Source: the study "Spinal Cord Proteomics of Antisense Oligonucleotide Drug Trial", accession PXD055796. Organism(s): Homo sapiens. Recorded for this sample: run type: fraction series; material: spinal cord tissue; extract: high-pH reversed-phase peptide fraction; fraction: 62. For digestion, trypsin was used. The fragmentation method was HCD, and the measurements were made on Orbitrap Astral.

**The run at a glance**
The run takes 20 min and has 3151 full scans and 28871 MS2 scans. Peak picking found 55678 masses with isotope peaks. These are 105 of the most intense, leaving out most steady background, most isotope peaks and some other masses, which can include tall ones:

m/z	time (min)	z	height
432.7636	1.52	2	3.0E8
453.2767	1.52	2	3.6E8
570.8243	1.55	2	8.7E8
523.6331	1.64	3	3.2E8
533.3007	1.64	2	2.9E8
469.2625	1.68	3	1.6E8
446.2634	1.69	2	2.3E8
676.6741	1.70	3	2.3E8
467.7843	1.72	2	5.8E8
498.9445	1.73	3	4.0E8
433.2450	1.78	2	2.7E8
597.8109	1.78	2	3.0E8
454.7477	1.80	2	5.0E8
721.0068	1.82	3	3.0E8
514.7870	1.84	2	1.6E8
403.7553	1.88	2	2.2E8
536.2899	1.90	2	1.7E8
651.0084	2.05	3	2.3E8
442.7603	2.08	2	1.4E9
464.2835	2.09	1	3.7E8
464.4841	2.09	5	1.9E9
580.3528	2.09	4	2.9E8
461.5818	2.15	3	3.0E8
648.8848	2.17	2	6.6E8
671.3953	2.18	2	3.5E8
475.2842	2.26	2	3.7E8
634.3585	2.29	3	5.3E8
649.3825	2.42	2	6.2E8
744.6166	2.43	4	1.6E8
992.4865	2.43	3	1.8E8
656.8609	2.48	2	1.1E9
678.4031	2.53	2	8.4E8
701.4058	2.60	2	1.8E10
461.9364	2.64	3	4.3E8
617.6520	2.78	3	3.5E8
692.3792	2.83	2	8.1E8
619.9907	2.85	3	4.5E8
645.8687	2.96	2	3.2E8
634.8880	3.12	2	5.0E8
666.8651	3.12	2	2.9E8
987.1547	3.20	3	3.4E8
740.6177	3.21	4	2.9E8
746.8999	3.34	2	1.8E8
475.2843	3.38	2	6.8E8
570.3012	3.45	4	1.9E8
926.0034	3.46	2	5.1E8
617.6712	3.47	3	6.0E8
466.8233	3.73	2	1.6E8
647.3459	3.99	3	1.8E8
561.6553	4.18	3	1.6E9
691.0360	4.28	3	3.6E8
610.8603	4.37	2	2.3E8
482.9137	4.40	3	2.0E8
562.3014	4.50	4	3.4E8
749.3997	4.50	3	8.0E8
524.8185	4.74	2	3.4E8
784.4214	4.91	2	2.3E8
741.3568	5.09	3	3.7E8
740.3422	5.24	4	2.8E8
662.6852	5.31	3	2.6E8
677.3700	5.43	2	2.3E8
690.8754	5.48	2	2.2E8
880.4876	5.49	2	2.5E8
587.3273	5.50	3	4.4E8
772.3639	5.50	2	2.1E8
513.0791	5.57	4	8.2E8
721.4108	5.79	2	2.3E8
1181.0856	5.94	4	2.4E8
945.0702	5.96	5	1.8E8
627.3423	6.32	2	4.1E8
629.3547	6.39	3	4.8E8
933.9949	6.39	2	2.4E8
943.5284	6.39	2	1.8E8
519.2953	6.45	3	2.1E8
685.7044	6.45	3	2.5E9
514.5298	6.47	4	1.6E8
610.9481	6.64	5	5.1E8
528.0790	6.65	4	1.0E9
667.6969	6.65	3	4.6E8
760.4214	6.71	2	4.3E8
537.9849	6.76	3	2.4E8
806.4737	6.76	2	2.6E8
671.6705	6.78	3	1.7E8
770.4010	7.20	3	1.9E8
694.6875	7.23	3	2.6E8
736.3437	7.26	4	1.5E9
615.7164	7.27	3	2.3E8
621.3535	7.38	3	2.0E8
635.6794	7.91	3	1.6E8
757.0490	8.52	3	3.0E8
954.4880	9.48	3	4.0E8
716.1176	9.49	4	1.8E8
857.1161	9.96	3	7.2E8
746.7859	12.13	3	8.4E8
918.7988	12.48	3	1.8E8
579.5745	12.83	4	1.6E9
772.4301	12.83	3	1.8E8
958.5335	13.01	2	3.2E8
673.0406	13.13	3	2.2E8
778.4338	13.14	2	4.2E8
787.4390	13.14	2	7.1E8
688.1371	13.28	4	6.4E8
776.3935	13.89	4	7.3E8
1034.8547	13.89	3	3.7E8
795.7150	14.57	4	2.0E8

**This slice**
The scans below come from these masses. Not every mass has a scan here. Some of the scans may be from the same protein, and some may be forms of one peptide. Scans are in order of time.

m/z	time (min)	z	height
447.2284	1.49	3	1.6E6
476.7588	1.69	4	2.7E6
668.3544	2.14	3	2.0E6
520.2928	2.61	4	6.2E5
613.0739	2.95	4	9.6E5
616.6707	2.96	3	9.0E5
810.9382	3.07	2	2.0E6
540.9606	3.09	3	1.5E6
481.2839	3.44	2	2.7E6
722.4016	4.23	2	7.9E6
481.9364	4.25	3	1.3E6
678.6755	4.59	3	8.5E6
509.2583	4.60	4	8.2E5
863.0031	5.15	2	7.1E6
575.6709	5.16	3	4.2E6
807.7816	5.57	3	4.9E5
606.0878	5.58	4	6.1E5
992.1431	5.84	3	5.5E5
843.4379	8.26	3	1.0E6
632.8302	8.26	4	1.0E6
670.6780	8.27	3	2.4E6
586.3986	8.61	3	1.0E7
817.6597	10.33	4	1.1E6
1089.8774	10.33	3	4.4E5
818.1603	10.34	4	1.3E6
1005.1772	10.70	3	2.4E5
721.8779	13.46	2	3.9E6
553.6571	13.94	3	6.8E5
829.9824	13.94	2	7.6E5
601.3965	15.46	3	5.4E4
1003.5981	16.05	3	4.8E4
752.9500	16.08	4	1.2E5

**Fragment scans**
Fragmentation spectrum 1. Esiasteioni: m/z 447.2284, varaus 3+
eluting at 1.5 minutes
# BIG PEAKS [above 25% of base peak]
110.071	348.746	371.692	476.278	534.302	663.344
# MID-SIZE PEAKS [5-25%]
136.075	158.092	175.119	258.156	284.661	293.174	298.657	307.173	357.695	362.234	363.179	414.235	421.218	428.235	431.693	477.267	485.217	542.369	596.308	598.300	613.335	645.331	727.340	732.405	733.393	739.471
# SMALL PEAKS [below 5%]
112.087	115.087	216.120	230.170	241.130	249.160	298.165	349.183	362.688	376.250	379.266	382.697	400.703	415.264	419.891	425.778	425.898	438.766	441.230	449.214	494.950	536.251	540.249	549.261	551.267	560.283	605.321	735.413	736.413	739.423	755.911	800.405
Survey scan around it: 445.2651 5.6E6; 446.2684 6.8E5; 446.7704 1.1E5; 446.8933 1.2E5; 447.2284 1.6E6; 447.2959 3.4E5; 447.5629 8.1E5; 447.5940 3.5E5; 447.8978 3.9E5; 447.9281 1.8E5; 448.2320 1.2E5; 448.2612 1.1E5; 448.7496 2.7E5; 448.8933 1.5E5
Peak annotations:
ion	m/z
imm(H)	110.071
imm(R-17)	112.087
imm(Y)	136.075
y1-17	158.092
y1	175.119
y2-64	258.156
b3-18^2	298.165
b3-17^2	298.657
b3^2	307.173
b1	362.234
b4-18^2	362.688
b4-17^2	363.179
b4^2	371.692
y3-64	421.218
precursor-64^3	425.898
b5^2	428.235
precursor-18^3	441.230
b2	476.278
y3	485.217
y4-64	534.302
b3-17	596.308
y4	598.300
b3	613.335
y5-64	663.344
y5	727.340
y6-64	800.405
Proposed peptides: {"(tmtpro)-GNHELYM(ox)R": 0.99}
From: Moesin (MSN, P26038) (or a close relative)

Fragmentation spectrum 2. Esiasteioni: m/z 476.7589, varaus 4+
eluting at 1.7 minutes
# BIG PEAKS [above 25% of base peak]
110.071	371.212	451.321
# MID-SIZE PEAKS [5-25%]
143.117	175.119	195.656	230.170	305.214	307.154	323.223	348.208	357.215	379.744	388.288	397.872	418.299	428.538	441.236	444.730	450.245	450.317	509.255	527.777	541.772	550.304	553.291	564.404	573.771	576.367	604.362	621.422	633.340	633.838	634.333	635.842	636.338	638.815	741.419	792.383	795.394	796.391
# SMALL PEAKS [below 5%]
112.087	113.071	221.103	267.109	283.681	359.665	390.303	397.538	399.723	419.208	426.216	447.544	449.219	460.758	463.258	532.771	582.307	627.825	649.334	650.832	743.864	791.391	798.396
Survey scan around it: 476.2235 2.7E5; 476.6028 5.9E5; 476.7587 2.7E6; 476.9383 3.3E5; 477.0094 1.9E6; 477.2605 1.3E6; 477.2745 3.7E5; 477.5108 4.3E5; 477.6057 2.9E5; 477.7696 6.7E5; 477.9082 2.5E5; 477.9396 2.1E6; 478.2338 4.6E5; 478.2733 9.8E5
Peak annotations:
ion	m/z
imm(H)	110.071
internal-EH	267.109
cleaved tag	305.214
b4^2	371.212
y4^2	379.744
a1	390.303
b1	418.299
b8^3	428.538
b5^2	444.730
b9^3	447.544
y1	451.321
precursor-64^4	460.758
b6^2	509.255
y7-64^2	550.304
y2	564.404
b7^2	573.771
a3	576.367
y7^2	582.307
b3	604.362
y3	621.422
y8^2	650.832
b4	741.419
y10^2	743.864
Proposed peptides: {"(tmtpro)-IGEHM(ox)EEHGIK(tmtpro)": 0.99}
From: Thioredoxin reductase 1, cytoplasmic (TXNRD1, Q16881)

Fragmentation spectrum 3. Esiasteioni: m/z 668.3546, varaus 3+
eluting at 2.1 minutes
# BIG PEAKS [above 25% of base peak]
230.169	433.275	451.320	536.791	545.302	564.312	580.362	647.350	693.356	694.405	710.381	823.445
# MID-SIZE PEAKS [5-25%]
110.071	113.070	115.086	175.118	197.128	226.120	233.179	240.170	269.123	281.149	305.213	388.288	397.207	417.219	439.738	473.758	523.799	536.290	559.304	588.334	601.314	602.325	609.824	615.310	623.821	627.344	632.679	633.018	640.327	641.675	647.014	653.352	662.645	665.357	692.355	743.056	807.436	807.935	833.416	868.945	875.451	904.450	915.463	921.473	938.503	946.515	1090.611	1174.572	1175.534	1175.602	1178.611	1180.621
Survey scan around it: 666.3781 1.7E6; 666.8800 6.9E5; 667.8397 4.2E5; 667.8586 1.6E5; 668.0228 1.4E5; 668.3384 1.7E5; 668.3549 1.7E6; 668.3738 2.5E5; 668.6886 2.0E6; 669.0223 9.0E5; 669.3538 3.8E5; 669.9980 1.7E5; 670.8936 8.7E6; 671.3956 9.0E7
Peak annotations:
ion	m/z
cleaved tag	305.213
b1	433.275
y1	451.320
b2	564.312
y2	580.362
y8-17^2	647.350
a3	665.357
b3	693.356
y3	694.405
y4	823.445
y7-64	1090.611
b7	1180.621
Proposed peptides: {"(tmtpro)-QMERAM(ox)LENEK(tmtpro)": 0.99}
From: Moesin (MSN, P26038)

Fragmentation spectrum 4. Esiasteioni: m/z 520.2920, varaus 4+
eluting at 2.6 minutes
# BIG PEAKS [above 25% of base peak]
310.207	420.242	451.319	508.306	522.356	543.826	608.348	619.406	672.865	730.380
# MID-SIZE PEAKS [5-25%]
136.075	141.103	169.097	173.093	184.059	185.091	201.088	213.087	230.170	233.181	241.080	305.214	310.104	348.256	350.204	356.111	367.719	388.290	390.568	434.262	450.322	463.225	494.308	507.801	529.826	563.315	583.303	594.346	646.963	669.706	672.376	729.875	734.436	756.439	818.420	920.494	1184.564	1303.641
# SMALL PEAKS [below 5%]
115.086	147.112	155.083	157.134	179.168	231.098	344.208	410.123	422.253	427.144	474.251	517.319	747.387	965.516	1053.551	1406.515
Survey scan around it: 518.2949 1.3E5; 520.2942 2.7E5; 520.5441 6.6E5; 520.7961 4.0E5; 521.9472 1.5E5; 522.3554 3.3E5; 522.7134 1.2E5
Peak annotations:
ion	m/z
imm(Y)	136.075
internal-PA-28	141.103
internal-PA	169.097
internal-AE-28	173.093
internal-DP-28	185.091
internal-AE	201.088
internal-DP	213.087
cleaved tag	305.214
y3^2	310.207
y4^2	367.719
b1	420.242
y1	451.319
b3^2	508.306
y2	522.356
b4^2	543.826
b2	583.303
b5^2	608.348
y3	619.406
b6^2	672.865
b7^2	730.380
y4	734.436
Proposed peptides: {"(tmtpro)-DYK(tmtpro)AEEDPAK(tmtpro)": 0.99}
From: Phosphatidylinositol transfer protein alpha isoform (PITPNA, Q00169)

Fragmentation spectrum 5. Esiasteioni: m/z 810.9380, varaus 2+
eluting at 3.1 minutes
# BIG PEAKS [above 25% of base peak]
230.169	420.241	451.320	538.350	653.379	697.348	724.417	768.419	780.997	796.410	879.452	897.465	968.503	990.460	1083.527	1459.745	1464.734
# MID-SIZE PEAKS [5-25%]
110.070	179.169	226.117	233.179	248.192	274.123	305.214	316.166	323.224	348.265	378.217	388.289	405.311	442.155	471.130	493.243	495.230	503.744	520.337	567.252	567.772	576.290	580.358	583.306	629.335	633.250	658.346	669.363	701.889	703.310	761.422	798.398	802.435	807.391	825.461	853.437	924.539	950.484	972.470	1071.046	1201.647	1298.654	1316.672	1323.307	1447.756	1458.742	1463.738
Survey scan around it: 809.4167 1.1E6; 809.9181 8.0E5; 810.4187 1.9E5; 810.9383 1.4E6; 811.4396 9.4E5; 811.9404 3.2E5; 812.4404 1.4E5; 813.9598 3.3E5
Peak annotations:
ion	m/z
cleaved tag	305.214
b1	420.241
y1	451.320
y2-18	520.337
y2	538.350
b2	583.306
y3	653.379
b3	697.348
y4	724.417
a4	768.419
b4	796.410
y5	825.461
b5-18	879.452
b5	897.465
y6	924.539
b6-18	950.484
b6	968.503
b7	1083.527
y8	1201.647
Proposed peptides: {"(tmtpro)-DYNVTAN(deam)SK(tmtpro)": 0.99}
From: L-lactate dehydrogenase A chain (LDHA, P00338)

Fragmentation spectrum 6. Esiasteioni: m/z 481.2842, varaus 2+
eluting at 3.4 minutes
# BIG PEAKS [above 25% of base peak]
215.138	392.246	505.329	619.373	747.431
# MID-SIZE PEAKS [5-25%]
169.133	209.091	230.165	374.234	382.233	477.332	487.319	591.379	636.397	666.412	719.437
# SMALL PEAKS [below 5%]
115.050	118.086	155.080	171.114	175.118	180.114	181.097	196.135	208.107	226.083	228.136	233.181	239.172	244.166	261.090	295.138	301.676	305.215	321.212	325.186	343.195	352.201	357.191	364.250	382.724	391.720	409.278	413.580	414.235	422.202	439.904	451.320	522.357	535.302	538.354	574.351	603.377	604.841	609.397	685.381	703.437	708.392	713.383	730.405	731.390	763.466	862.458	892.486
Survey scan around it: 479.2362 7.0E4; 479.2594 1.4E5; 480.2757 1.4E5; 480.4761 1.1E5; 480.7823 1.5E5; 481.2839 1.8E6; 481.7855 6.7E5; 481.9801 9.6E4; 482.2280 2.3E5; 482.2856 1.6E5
Peak annotations:
ion	m/z
internal-AV	171.114
y2	215.138
internal-LN	228.136
cleaved tag	305.215
y4-18	325.186
y4	343.195
a1	364.250
b1	392.246
a2	477.332
b2-18	487.319
b2	505.329
a3	591.379
b3	619.373
a5	719.437
b5-17	730.405
b5	747.431
Proposed peptides: {"(tmtpro)-SLNGAVP": 0.55}
From: Activity-dependent neuroprotector homeobox protein (ADNP, Q9H2P0), if the peptide is right

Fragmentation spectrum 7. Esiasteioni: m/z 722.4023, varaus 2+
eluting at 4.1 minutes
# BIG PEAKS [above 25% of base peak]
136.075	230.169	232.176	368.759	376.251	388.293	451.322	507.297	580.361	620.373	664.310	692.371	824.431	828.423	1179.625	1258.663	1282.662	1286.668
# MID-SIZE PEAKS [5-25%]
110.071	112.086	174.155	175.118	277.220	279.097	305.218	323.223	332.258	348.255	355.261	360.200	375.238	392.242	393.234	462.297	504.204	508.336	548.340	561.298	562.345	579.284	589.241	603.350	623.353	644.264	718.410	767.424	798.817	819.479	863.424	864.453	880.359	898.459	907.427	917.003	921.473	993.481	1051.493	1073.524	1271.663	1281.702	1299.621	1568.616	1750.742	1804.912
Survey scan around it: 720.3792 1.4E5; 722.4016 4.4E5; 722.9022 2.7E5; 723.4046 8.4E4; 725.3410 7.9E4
Peak annotations:
ion	m/z
a1	348.255
b1	376.251
y1	451.322
b2	507.297
y2-18	562.345
y2	580.361
b3	620.373
y4	824.431
b5	864.453
b6	993.481
Proposed peptides: {"(tmtpro)-AMLEN(deam)EK(tmtpro)": 0.98}
From: Moesin (MSN, P26038)

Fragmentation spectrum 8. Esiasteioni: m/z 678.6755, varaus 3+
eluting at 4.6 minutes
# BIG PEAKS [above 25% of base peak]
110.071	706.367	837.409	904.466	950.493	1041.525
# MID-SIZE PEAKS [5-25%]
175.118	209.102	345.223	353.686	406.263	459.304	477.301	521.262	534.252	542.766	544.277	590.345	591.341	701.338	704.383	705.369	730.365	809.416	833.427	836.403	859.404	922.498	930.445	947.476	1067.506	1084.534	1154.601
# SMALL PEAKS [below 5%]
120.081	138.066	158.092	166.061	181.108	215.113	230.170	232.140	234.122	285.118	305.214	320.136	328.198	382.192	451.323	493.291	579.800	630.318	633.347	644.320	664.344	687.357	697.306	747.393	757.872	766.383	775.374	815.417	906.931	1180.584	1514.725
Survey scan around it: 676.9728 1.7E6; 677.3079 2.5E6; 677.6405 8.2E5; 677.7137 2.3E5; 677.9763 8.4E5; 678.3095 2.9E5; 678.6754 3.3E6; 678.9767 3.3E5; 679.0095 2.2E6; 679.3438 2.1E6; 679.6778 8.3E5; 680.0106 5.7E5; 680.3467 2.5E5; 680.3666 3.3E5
Peak annotations:
ion	m/z
imm(H)	110.071
y1-17	158.092
y1	175.118
internal-HA-28	181.108
internal-HA	209.102
y2-17	215.113
y2	232.140
cleaved tag	305.214
y3-17	328.198
y3	345.223
internal-MIH	382.192
b1	406.263
b2	477.301
y9-17^2	534.252
y9^2	542.766
b7^2	544.277
b8^2	579.800
b3	591.341
y5	633.347
b9^2	644.320
b10^2	701.338
b4	706.367
y6-17	730.365
y6	747.393
a5	809.416
b12-18^2	836.403
b5	837.409
y7-17	859.404
a6	922.498
b14^2	930.445
y8	947.476
b6	950.493
y9-17	1067.506
y9	1084.534
y10-17	1180.584
b11-18	1514.725
Proposed peptides: {"(tmtpro)-TANDMIHAENMR(cit)LGR": 0.90}
From: Moesin (MSN, P26038)

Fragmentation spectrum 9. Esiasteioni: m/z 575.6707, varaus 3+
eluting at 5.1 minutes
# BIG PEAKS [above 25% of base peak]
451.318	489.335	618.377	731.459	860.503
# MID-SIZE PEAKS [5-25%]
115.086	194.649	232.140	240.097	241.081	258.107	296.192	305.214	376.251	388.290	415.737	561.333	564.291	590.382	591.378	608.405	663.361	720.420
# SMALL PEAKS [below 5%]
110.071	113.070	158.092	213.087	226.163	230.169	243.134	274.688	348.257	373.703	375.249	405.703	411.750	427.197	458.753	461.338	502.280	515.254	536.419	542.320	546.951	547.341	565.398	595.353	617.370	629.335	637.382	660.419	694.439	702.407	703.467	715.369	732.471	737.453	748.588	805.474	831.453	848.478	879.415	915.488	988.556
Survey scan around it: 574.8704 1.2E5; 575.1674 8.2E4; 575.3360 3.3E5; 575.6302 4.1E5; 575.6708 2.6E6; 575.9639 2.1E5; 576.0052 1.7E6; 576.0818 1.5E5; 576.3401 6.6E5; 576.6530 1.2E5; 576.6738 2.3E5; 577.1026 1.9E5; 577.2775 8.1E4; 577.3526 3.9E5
Peak annotations:
ion	m/z
y1^2	226.163
internal-EQ-18	240.097
internal-LE	243.134
internal-EQ	258.107
y2-17^2	296.192
cleaved tag	305.214
a1	348.257
b1	376.251
y1	451.318
a2	461.338
b2	489.335
a3	590.382
y2-17	591.378
y2	608.405
b3	618.377
b8-17^2	629.335
a4	703.467
y3-17	720.420
b4	731.459
y3	737.453
y4-17	848.478
b5	860.503
b6	988.556
Proposed peptides: {"(tmtpro)-ALELEQER(cit)K(tmtpro)": 0.90}
From: Moesin (MSN, P26038)

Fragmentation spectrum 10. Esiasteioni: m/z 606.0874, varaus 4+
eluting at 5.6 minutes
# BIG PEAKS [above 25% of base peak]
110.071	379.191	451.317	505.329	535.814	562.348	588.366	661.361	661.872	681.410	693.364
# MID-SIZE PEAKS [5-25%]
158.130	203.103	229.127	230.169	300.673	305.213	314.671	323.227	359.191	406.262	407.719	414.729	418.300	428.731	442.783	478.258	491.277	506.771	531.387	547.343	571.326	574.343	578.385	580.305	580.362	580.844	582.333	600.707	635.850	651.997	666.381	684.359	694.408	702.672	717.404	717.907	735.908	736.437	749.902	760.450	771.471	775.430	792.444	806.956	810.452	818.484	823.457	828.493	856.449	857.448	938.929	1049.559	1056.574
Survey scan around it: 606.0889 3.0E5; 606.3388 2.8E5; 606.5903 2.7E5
Peak annotations:
ion	m/z
cleaved tag	305.213
b2^2	442.783
y1	451.317
b4^2	535.814
y2-18	562.348
b5^2	571.326
y2	580.362
b6^2	635.850
y3	681.410
b7-18^2	684.359
b7^2	693.364
b8^2	749.902
y4-18	792.444
y4	810.452
Proposed peptides: {"(tmtpro)-M(ox)K(tmtpro)GEAEDILETEK(tmtpro)": 0.99}
From: Plasminogen receptor (KT) (PLGRKT, Q9HBL7)

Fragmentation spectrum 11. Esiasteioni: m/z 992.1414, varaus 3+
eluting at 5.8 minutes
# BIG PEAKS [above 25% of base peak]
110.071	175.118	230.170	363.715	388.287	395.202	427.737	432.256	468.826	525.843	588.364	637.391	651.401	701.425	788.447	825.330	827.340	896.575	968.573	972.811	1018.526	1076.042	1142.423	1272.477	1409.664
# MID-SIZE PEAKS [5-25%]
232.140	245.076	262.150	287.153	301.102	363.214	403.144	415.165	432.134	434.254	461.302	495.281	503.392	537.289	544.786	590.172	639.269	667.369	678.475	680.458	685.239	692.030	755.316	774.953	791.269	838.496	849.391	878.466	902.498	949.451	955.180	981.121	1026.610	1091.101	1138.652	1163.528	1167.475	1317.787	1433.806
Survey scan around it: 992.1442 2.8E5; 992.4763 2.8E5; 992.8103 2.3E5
Peak annotations:
ion	m/z
y1	175.118
y2	232.140
y3	395.202
b4^2	525.843
y5	639.269
b8^2	788.447
y7	825.330
y10	1142.423
Proposed peptides: {"(tmtpro)-K(tmtpro)VVDYSQFQESDDADEDYGR": 0.90}
From: Nuclear ubiquitous casein and cyclin-dependent kinase substrate 1 (NUCKS1, Q9H1E3)

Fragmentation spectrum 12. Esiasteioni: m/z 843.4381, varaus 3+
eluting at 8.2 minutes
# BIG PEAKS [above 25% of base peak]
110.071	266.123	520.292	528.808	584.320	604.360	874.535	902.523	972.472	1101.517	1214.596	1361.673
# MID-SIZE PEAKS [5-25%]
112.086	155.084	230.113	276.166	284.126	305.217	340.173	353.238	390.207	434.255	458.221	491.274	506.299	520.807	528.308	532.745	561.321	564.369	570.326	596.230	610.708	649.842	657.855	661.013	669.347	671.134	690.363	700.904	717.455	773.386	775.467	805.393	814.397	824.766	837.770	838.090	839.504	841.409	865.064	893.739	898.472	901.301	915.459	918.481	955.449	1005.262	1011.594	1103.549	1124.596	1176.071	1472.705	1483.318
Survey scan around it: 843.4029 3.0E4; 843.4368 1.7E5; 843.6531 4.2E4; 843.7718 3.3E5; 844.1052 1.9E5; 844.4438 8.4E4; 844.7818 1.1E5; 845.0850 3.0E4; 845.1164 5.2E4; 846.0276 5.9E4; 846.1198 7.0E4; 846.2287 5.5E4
Peak annotations:
ion	m/z
imm(H)	110.071
imm(R-17)	112.086
internal-QH	266.123
y2	276.166
y3	390.207
b1	434.255
y8^2	458.221
b2	491.274
b7^2	520.292
b8^2	584.320
b3	604.360
b9^2	657.855
b4	717.455
y14-17^2	805.393
precursor-17^3	837.770
b6	902.523
y8	915.459
y9-17	955.449
y9	972.472
y10	1101.517
y11	1214.596
y12	1361.673
y13-17	1472.705
Proposed peptides: {"(tmtpro)-EGILGQHQFLEGPEGIENTR": 0.99}
From: Integrin alpha-2 (ITGA2, P17301)

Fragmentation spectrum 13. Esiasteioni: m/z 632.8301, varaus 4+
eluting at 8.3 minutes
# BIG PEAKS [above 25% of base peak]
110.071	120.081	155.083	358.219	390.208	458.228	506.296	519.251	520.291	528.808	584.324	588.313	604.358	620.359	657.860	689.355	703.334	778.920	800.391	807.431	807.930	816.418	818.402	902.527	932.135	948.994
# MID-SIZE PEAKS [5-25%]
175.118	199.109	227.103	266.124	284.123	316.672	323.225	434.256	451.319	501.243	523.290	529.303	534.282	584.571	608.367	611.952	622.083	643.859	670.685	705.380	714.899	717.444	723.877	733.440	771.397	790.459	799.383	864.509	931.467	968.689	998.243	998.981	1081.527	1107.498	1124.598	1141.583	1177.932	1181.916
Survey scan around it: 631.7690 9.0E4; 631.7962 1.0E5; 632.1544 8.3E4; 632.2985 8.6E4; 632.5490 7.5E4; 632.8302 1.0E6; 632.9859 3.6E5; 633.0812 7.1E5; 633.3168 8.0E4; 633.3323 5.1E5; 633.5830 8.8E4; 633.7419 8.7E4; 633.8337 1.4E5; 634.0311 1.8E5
Same neutral mass as scan 12, at another charge and at about the same time. The peaks in common include scan 12's b3, b4, b6, b7^2, b8^2, b9^2, y3 and y8^2.
Peak annotations:
ion	m/z
imm(H)	110.071
imm(F)	120.081
internal-GP	155.083
y1	175.118
internal-PE-28	199.109
internal-PE	227.103
internal-QH	266.124
internal-EGP	284.123
y5^2	316.672
y3	390.208
b1	434.256
y8^2	458.228
y4-18	501.243
y4	519.251
b7^2	520.291
b8^2	584.324
b3	604.358
b9^2	657.860
y6	689.355
b4	717.444
b11^2	778.920
y7-18	800.391
b12^2	807.431
b12^2 isotope	807.930
y7	818.402
b6	902.527
b15^2	948.994
Proposed peptides: {"(tmtpro)-EGILGQHQFLEGPEGIENTR": 0.99}
From: Integrin alpha-2 (ITGA2, P17301)

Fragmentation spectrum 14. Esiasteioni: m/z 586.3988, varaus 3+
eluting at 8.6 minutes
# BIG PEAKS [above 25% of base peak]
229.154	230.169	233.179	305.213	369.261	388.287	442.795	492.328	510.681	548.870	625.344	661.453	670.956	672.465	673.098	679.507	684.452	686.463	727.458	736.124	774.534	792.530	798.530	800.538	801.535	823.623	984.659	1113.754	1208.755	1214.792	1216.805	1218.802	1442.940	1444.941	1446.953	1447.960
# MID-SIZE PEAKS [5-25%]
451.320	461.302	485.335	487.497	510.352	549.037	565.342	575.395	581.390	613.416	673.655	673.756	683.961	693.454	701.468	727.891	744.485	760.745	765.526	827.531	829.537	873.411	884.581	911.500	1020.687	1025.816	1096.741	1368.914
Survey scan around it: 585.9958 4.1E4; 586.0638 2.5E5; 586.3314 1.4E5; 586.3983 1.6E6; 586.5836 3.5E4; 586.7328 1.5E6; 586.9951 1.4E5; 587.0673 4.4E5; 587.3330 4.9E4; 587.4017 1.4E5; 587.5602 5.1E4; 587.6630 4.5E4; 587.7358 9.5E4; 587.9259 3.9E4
Peak annotations:
ion	m/z
y2	229.154
cleaved tag	305.213
b1^2	369.261
b2^2	442.795
b3^2	492.328
b4^2	548.870
y3	661.453
y4	774.534
internal-FVIK(tmtpro)	792.530
b2	884.581
y6	1020.687
b4	1096.741
Proposed peptides: {"(tmtpro)-K(tmtpro)FVIK(tmtpro)PI": 0.90}
From: Moesin (MSN, P26038) (or a close relative)

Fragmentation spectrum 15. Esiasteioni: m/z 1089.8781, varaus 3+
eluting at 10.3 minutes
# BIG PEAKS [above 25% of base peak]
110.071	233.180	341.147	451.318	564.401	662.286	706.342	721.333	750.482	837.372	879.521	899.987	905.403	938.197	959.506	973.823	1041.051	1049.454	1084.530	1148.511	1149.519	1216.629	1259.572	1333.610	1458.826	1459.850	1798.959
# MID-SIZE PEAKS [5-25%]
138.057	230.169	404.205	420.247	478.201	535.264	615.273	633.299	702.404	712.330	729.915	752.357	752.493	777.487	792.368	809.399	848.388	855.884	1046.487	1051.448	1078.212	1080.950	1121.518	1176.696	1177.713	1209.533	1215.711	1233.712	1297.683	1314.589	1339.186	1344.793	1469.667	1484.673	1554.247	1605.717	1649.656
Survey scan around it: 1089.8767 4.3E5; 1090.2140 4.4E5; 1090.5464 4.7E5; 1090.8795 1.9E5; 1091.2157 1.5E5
Peak annotations:
ion	m/z
imm(H)	110.071
internal-PQD	341.147
b1	420.247
y1	451.318
internal-HPQD	478.201
b2	535.264
y2	564.401
internal-PDVPSH	633.299
internal-PSHPQD	662.286
b4	706.342
y10^2	729.915
y3	750.482
b5	837.372
y4	879.521
y13^2	899.987
b14^2	905.403
y14-18^2	959.506
b17^2	1046.487
b7	1049.454
b8	1148.511
b8 isotope	1149.519
y7	1176.696
y8-18	1215.711
y8	1233.712
b21^2	1259.572
b10-18	1314.589
y10	1458.826
b11	1469.667
y13	1798.959
Proposed peptides: {"(tmtpro)-DDGNMPDVPSHPQDPQGPSLEWLK(tmtpro)": 0.99}
From: NADH dehydrogenase [ubiquinone] 1 alpha subcomplex subunit 3 (NDUFA3, O95167)

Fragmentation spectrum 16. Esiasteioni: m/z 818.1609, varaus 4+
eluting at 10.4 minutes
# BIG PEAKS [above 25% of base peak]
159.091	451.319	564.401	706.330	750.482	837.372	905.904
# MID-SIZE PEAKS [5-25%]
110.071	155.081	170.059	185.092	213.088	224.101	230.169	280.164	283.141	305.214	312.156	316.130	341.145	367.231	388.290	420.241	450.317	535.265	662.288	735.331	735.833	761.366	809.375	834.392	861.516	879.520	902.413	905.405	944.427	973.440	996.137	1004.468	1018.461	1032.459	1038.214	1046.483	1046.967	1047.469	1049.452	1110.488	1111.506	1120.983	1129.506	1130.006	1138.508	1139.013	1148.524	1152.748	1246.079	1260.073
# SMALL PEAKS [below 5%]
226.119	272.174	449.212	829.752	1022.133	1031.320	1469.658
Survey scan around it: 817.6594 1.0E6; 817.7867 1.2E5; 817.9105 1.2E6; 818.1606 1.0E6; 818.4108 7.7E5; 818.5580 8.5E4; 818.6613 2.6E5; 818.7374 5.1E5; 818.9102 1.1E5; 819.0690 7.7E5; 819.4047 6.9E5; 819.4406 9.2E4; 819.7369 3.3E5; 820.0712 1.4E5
Peak annotations:
ion	m/z
imm(H)	110.071
internal-GP	155.081
imm(W)	159.091
internal-PS	185.092
internal-PD	213.088
internal-PQ	226.119
internal-PQG	283.141
cleaved tag	305.214
internal-PDV	312.156
internal-EW	316.130
internal-PQD	341.145
y3-17^2	367.231
b1	420.241
y1	451.319
b2	535.265
y2	564.401
internal-PSHPQD	662.288
b4	706.330
b11^2	735.331
b11^2 isotope	735.833
y3	750.482
a5	809.375
b5	837.372
y4-18	861.516
y4	879.520
b14^2	905.405
b14^2 isotope	905.904
b17^2	1046.483
b7	1049.452
b19-18^2	1129.506
b19-17^2	1130.006
b19^2	1138.508
b19^2 isotope	1139.013
b8	1148.524
b11	1469.658
Proposed peptides: {"(tmtpro)-DDGNMPDVPSHPQDPQGPSLEWLK(tmtpro) selected as M+2": 0.98}
From: NADH dehydrogenase [ubiquinone] 1 alpha subcomplex subunit 3 (NDUFA3, O95167)

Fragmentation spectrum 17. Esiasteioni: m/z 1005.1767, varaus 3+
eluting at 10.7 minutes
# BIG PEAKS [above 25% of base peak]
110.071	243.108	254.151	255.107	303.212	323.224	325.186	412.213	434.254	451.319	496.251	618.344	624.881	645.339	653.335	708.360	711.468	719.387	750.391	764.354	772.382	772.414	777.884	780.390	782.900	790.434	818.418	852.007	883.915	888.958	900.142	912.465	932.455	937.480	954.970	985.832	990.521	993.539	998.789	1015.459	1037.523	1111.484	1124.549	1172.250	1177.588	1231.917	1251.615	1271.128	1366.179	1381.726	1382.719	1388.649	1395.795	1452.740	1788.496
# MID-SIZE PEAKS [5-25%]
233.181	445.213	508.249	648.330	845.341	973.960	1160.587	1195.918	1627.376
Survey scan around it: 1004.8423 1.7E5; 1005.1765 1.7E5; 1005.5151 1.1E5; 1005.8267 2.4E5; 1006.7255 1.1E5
Peak annotations:
ion	m/z
internal-GGQ	243.108
b1	434.254
y4	508.249
b3	618.344
y6	708.360
b4	719.387
b13-17^2	772.382
b5-18	772.414
b5	790.434
y9	1037.523
y10	1124.549
y14	1452.740
Proposed peptides: {"(tmtpro)-EPSTASGGGQLN(deam)RAGSISTLDSLDFAR selected as M+1": 0.70, "(tmtpro)-EPSTASGGGQ(deam)LNRAGSISTLDSLDFAR selected as M+1": 0.20}
From: RAB11-binding protein RELCH (RELCH, Q9P260)

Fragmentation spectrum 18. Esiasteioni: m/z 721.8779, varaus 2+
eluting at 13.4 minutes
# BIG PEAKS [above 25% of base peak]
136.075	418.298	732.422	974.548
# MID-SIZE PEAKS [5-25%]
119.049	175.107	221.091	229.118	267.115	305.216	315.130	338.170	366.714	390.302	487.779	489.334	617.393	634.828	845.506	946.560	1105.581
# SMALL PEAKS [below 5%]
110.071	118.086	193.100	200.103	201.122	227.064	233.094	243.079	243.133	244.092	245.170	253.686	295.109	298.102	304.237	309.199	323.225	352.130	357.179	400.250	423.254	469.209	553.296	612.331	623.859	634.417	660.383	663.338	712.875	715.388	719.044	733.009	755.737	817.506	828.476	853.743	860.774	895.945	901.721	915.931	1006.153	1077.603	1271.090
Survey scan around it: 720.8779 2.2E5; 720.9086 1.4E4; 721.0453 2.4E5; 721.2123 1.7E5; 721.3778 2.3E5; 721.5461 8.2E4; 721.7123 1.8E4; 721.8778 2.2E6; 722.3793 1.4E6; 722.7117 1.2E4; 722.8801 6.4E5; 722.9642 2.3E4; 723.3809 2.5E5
Peak annotations:
ion	m/z
y1	118.086
imm(Y)	136.075
y2	175.107
internal-AQ	200.103
internal-DL-28	201.122
internal-YG	221.091
internal-DL	229.118
internal-LE	243.133
internal-QD	244.092
internal-MY-28	267.115
internal-MY	295.109
cleaved tag	305.216
internal-AQD	315.130
y3	338.170
internal-MYG	352.130
internal-QDL	357.179
a1	390.302
b1	418.298
y4	469.209
b2	489.334
b3	617.393
precursor-18^2	712.875
b4-17	715.388
b4	732.422
a5	817.506
b5-17	828.476
b5	845.506
b6	974.548
b7	1105.581
Proposed peptides: {"(tmtpro)-IAQDLEMYGV": 0.99}
From: Moesin (MSN, P26038) (or a close relative)

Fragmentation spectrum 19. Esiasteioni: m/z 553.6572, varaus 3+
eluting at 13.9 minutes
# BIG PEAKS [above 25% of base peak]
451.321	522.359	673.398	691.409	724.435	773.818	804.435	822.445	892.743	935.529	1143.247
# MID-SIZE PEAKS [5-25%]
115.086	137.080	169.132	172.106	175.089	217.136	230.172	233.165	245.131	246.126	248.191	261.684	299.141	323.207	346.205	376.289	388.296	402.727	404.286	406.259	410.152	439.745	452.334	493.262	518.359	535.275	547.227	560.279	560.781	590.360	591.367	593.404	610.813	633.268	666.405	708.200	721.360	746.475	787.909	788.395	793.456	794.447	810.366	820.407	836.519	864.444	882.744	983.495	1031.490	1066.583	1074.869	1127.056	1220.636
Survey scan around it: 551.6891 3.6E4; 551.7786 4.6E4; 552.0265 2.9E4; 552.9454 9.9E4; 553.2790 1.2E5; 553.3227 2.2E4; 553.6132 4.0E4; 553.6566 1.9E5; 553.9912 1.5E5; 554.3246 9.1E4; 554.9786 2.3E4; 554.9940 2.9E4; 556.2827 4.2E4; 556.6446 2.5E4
Peak annotations:
ion	m/z
internal-ML-28	217.136
internal-ML	245.131
y2^2	261.684
a1	376.289
b1	404.286
y1	451.321
y2	522.359
b2	590.360
y3	593.404
b3-18	673.398
b3	691.409
y4	724.435
b4-18	804.435
b4	822.445
b5	935.529
b6	1066.583
Proposed peptides: {"(tmtpro)-VWTMLMAAK(tmtpro)": 0.99}
From: Kinesin-like protein KIF3A (KIF3A, Q9Y496)

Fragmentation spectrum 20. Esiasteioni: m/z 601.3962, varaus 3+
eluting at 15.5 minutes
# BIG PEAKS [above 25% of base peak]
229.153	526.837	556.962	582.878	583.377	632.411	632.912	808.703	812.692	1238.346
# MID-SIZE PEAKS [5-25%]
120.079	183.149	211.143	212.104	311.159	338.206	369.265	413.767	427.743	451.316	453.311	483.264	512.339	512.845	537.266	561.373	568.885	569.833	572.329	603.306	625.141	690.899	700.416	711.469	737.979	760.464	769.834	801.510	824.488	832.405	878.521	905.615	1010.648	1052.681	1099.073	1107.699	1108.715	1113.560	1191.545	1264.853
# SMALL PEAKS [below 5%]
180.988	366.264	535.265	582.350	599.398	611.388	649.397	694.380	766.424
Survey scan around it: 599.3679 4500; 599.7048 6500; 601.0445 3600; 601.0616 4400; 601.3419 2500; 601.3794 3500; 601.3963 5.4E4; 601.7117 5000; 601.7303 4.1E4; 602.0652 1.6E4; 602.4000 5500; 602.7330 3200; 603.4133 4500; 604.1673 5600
Peak annotations:
ion	m/z
imm(F)	120.079
y2-18	211.143
y2	229.153
b1^2	369.265
b3^2	453.311
b4^2	526.837
b5^2	583.377
b6^2	632.912
b8^2	737.979
b3	905.615
b4	1052.681
Proposed peptides: {"(tmtpro)-K(tmtpro)PAFLVPIVPL": 0.99}
From: Plasminogen receptor (KT) (PLGRKT, Q9HBL7)

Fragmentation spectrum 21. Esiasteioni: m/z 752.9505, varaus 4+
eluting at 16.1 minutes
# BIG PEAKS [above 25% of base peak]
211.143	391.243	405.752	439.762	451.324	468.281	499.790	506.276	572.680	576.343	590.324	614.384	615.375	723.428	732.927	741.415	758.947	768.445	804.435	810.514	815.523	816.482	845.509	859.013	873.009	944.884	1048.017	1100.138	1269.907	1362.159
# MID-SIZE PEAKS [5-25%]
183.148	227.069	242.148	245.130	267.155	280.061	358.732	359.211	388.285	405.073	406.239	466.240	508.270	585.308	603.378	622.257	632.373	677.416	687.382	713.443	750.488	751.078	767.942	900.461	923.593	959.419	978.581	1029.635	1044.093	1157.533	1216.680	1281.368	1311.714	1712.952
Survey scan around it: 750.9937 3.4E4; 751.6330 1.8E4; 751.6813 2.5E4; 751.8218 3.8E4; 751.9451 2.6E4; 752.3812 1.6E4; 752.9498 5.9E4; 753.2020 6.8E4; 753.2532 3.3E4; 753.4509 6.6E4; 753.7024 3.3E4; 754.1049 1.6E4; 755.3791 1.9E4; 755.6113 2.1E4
Peak annotations:
ion	m/z
y4^2	405.752
y1	451.324
internal-PHLSA	506.276
b3	603.378
y2	614.384
b9^2	632.373
y3	713.443
b11-18^2	723.428
b12-18^2	758.947
b12^2	767.942
b12^2 isotope	768.445
y4	810.514
b13^2	816.482
b5	845.509
b14^2	873.009
y5	923.593
b7	1029.635
b18^2	1100.138
Proposed peptides: {"(tmtpro)-ANLLEIAPHLSAPLPIMLPVYK(tmtpro)": 0.99}
From: Glycerol-3-phosphate dehydrogenase, mitochondrial (GPD2, P43304)

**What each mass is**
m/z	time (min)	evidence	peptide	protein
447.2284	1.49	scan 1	(tmtpro)-GNHELYM(ox)R	MSN (or a close relative)
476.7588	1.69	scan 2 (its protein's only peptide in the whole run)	(tmtpro)-IGEHM(ox)EEHGIK(tmtpro)	TXNRD1 (rests on one peptide)
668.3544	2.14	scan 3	(tmtpro)-QMERAM(ox)LENEK(tmtpro)	MSN
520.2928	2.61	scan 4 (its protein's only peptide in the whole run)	(tmtpro)-DYK(tmtpro)AEEDPAK(tmtpro)	PITPNA (rests on one peptide)
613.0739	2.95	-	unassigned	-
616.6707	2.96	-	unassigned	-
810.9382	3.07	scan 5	(tmtpro)-DYNVTAN(deam)SK(tmtpro)	LDHA
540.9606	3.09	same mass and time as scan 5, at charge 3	(tmtpro)-DYNVTAN(deam)SK(tmtpro)	LDHA
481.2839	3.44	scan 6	(tmtpro)-SLNGAVP (uncertain)	ADNP, if the peptide is right
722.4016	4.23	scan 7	(tmtpro)-AMLEN(deam)EK(tmtpro)	MSN
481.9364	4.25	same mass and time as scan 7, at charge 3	(tmtpro)-AMLEN(deam)EK(tmtpro)	MSN
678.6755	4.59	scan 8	(tmtpro)-TANDMIHAENMR(cit)LGR	MSN
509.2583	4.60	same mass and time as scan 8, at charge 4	(tmtpro)-TANDMIHAENMR(cit)LGR	MSN
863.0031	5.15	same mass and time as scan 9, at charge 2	(tmtpro)-ALELEQER(cit)K(tmtpro)	MSN
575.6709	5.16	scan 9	(tmtpro)-ALELEQER(cit)K(tmtpro)	MSN
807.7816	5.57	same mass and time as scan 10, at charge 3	(tmtpro)-M(ox)K(tmtpro)GEAEDILETEK(tmtpro)	PLGRKT
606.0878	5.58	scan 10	(tmtpro)-M(ox)K(tmtpro)GEAEDILETEK(tmtpro)	PLGRKT
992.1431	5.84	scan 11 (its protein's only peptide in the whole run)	(tmtpro)-K(tmtpro)VVDYSQFQESDDADEDYGR	NUCKS1 (rests on one peptide)
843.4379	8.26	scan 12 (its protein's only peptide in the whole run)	(tmtpro)-EGILGQHQFLEGPEGIENTR	ITGA2 (rests on one peptide)
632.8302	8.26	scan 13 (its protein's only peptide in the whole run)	(tmtpro)-EGILGQHQFLEGPEGIENTR	ITGA2 (rests on one peptide)
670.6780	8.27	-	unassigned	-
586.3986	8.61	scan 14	(tmtpro)-K(tmtpro)FVIK(tmtpro)PI	MSN (or a close relative)
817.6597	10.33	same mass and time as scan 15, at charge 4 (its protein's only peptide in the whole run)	(tmtpro)-DDGNMPDVPSHPQDPQGPSLEWLK(tmtpro)	NDUFA3 (rests on one peptide)
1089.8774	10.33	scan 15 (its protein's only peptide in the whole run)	(tmtpro)-DDGNMPDVPSHPQDPQGPSLEWLK(tmtpro)	NDUFA3 (rests on one peptide)
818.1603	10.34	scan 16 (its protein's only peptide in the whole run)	(tmtpro)-DDGNMPDVPSHPQDPQGPSLEWLK(tmtpro) selected as M+2	NDUFA3 (rests on one peptide)
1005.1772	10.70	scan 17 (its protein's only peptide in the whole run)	(tmtpro)-EPSTASGGGQLN(deam)RAGSISTLDSLDFAR selected as M+1 (uncertain)	RELCH (rests on one peptide)
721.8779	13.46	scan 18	(tmtpro)-IAQDLEMYGV	MSN (or a close relative)
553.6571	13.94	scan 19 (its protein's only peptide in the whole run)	(tmtpro)-VWTMLMAAK(tmtpro)	KIF3A (rests on one peptide)
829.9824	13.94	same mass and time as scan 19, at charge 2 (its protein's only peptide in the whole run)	(tmtpro)-VWTMLMAAK(tmtpro)	KIF3A (rests on one peptide)
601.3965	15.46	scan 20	(tmtpro)-K(tmtpro)PAFLVPIVPL	PLGRKT
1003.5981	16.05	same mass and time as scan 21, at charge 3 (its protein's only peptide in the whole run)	(tmtpro)-ANLLEIAPHLSAPLPIMLPVYK(tmtpro)	GPD2 (rests on one peptide)
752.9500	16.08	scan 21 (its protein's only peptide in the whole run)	(tmtpro)-ANLLEIAPHLSAPLPIMLPVYK(tmtpro)	GPD2 (rests on one peptide)

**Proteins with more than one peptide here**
- Scans 1, 3, 7, 8, 9, 14 and 18: 7 peptides of Moesin (MSN, P26038). These scans cover residues 194-203, 254-260, 286-293, 317-327, 372-380 and 539-553 of its 577 residues. 3 of the peptides could also come from a close relative.
- Scans 10 and 20: 2 peptides of Plasminogen receptor (KT) (PLGRKT, Q9HBL7). These scans cover residues 77-87 and 106-118 of its 147 residues.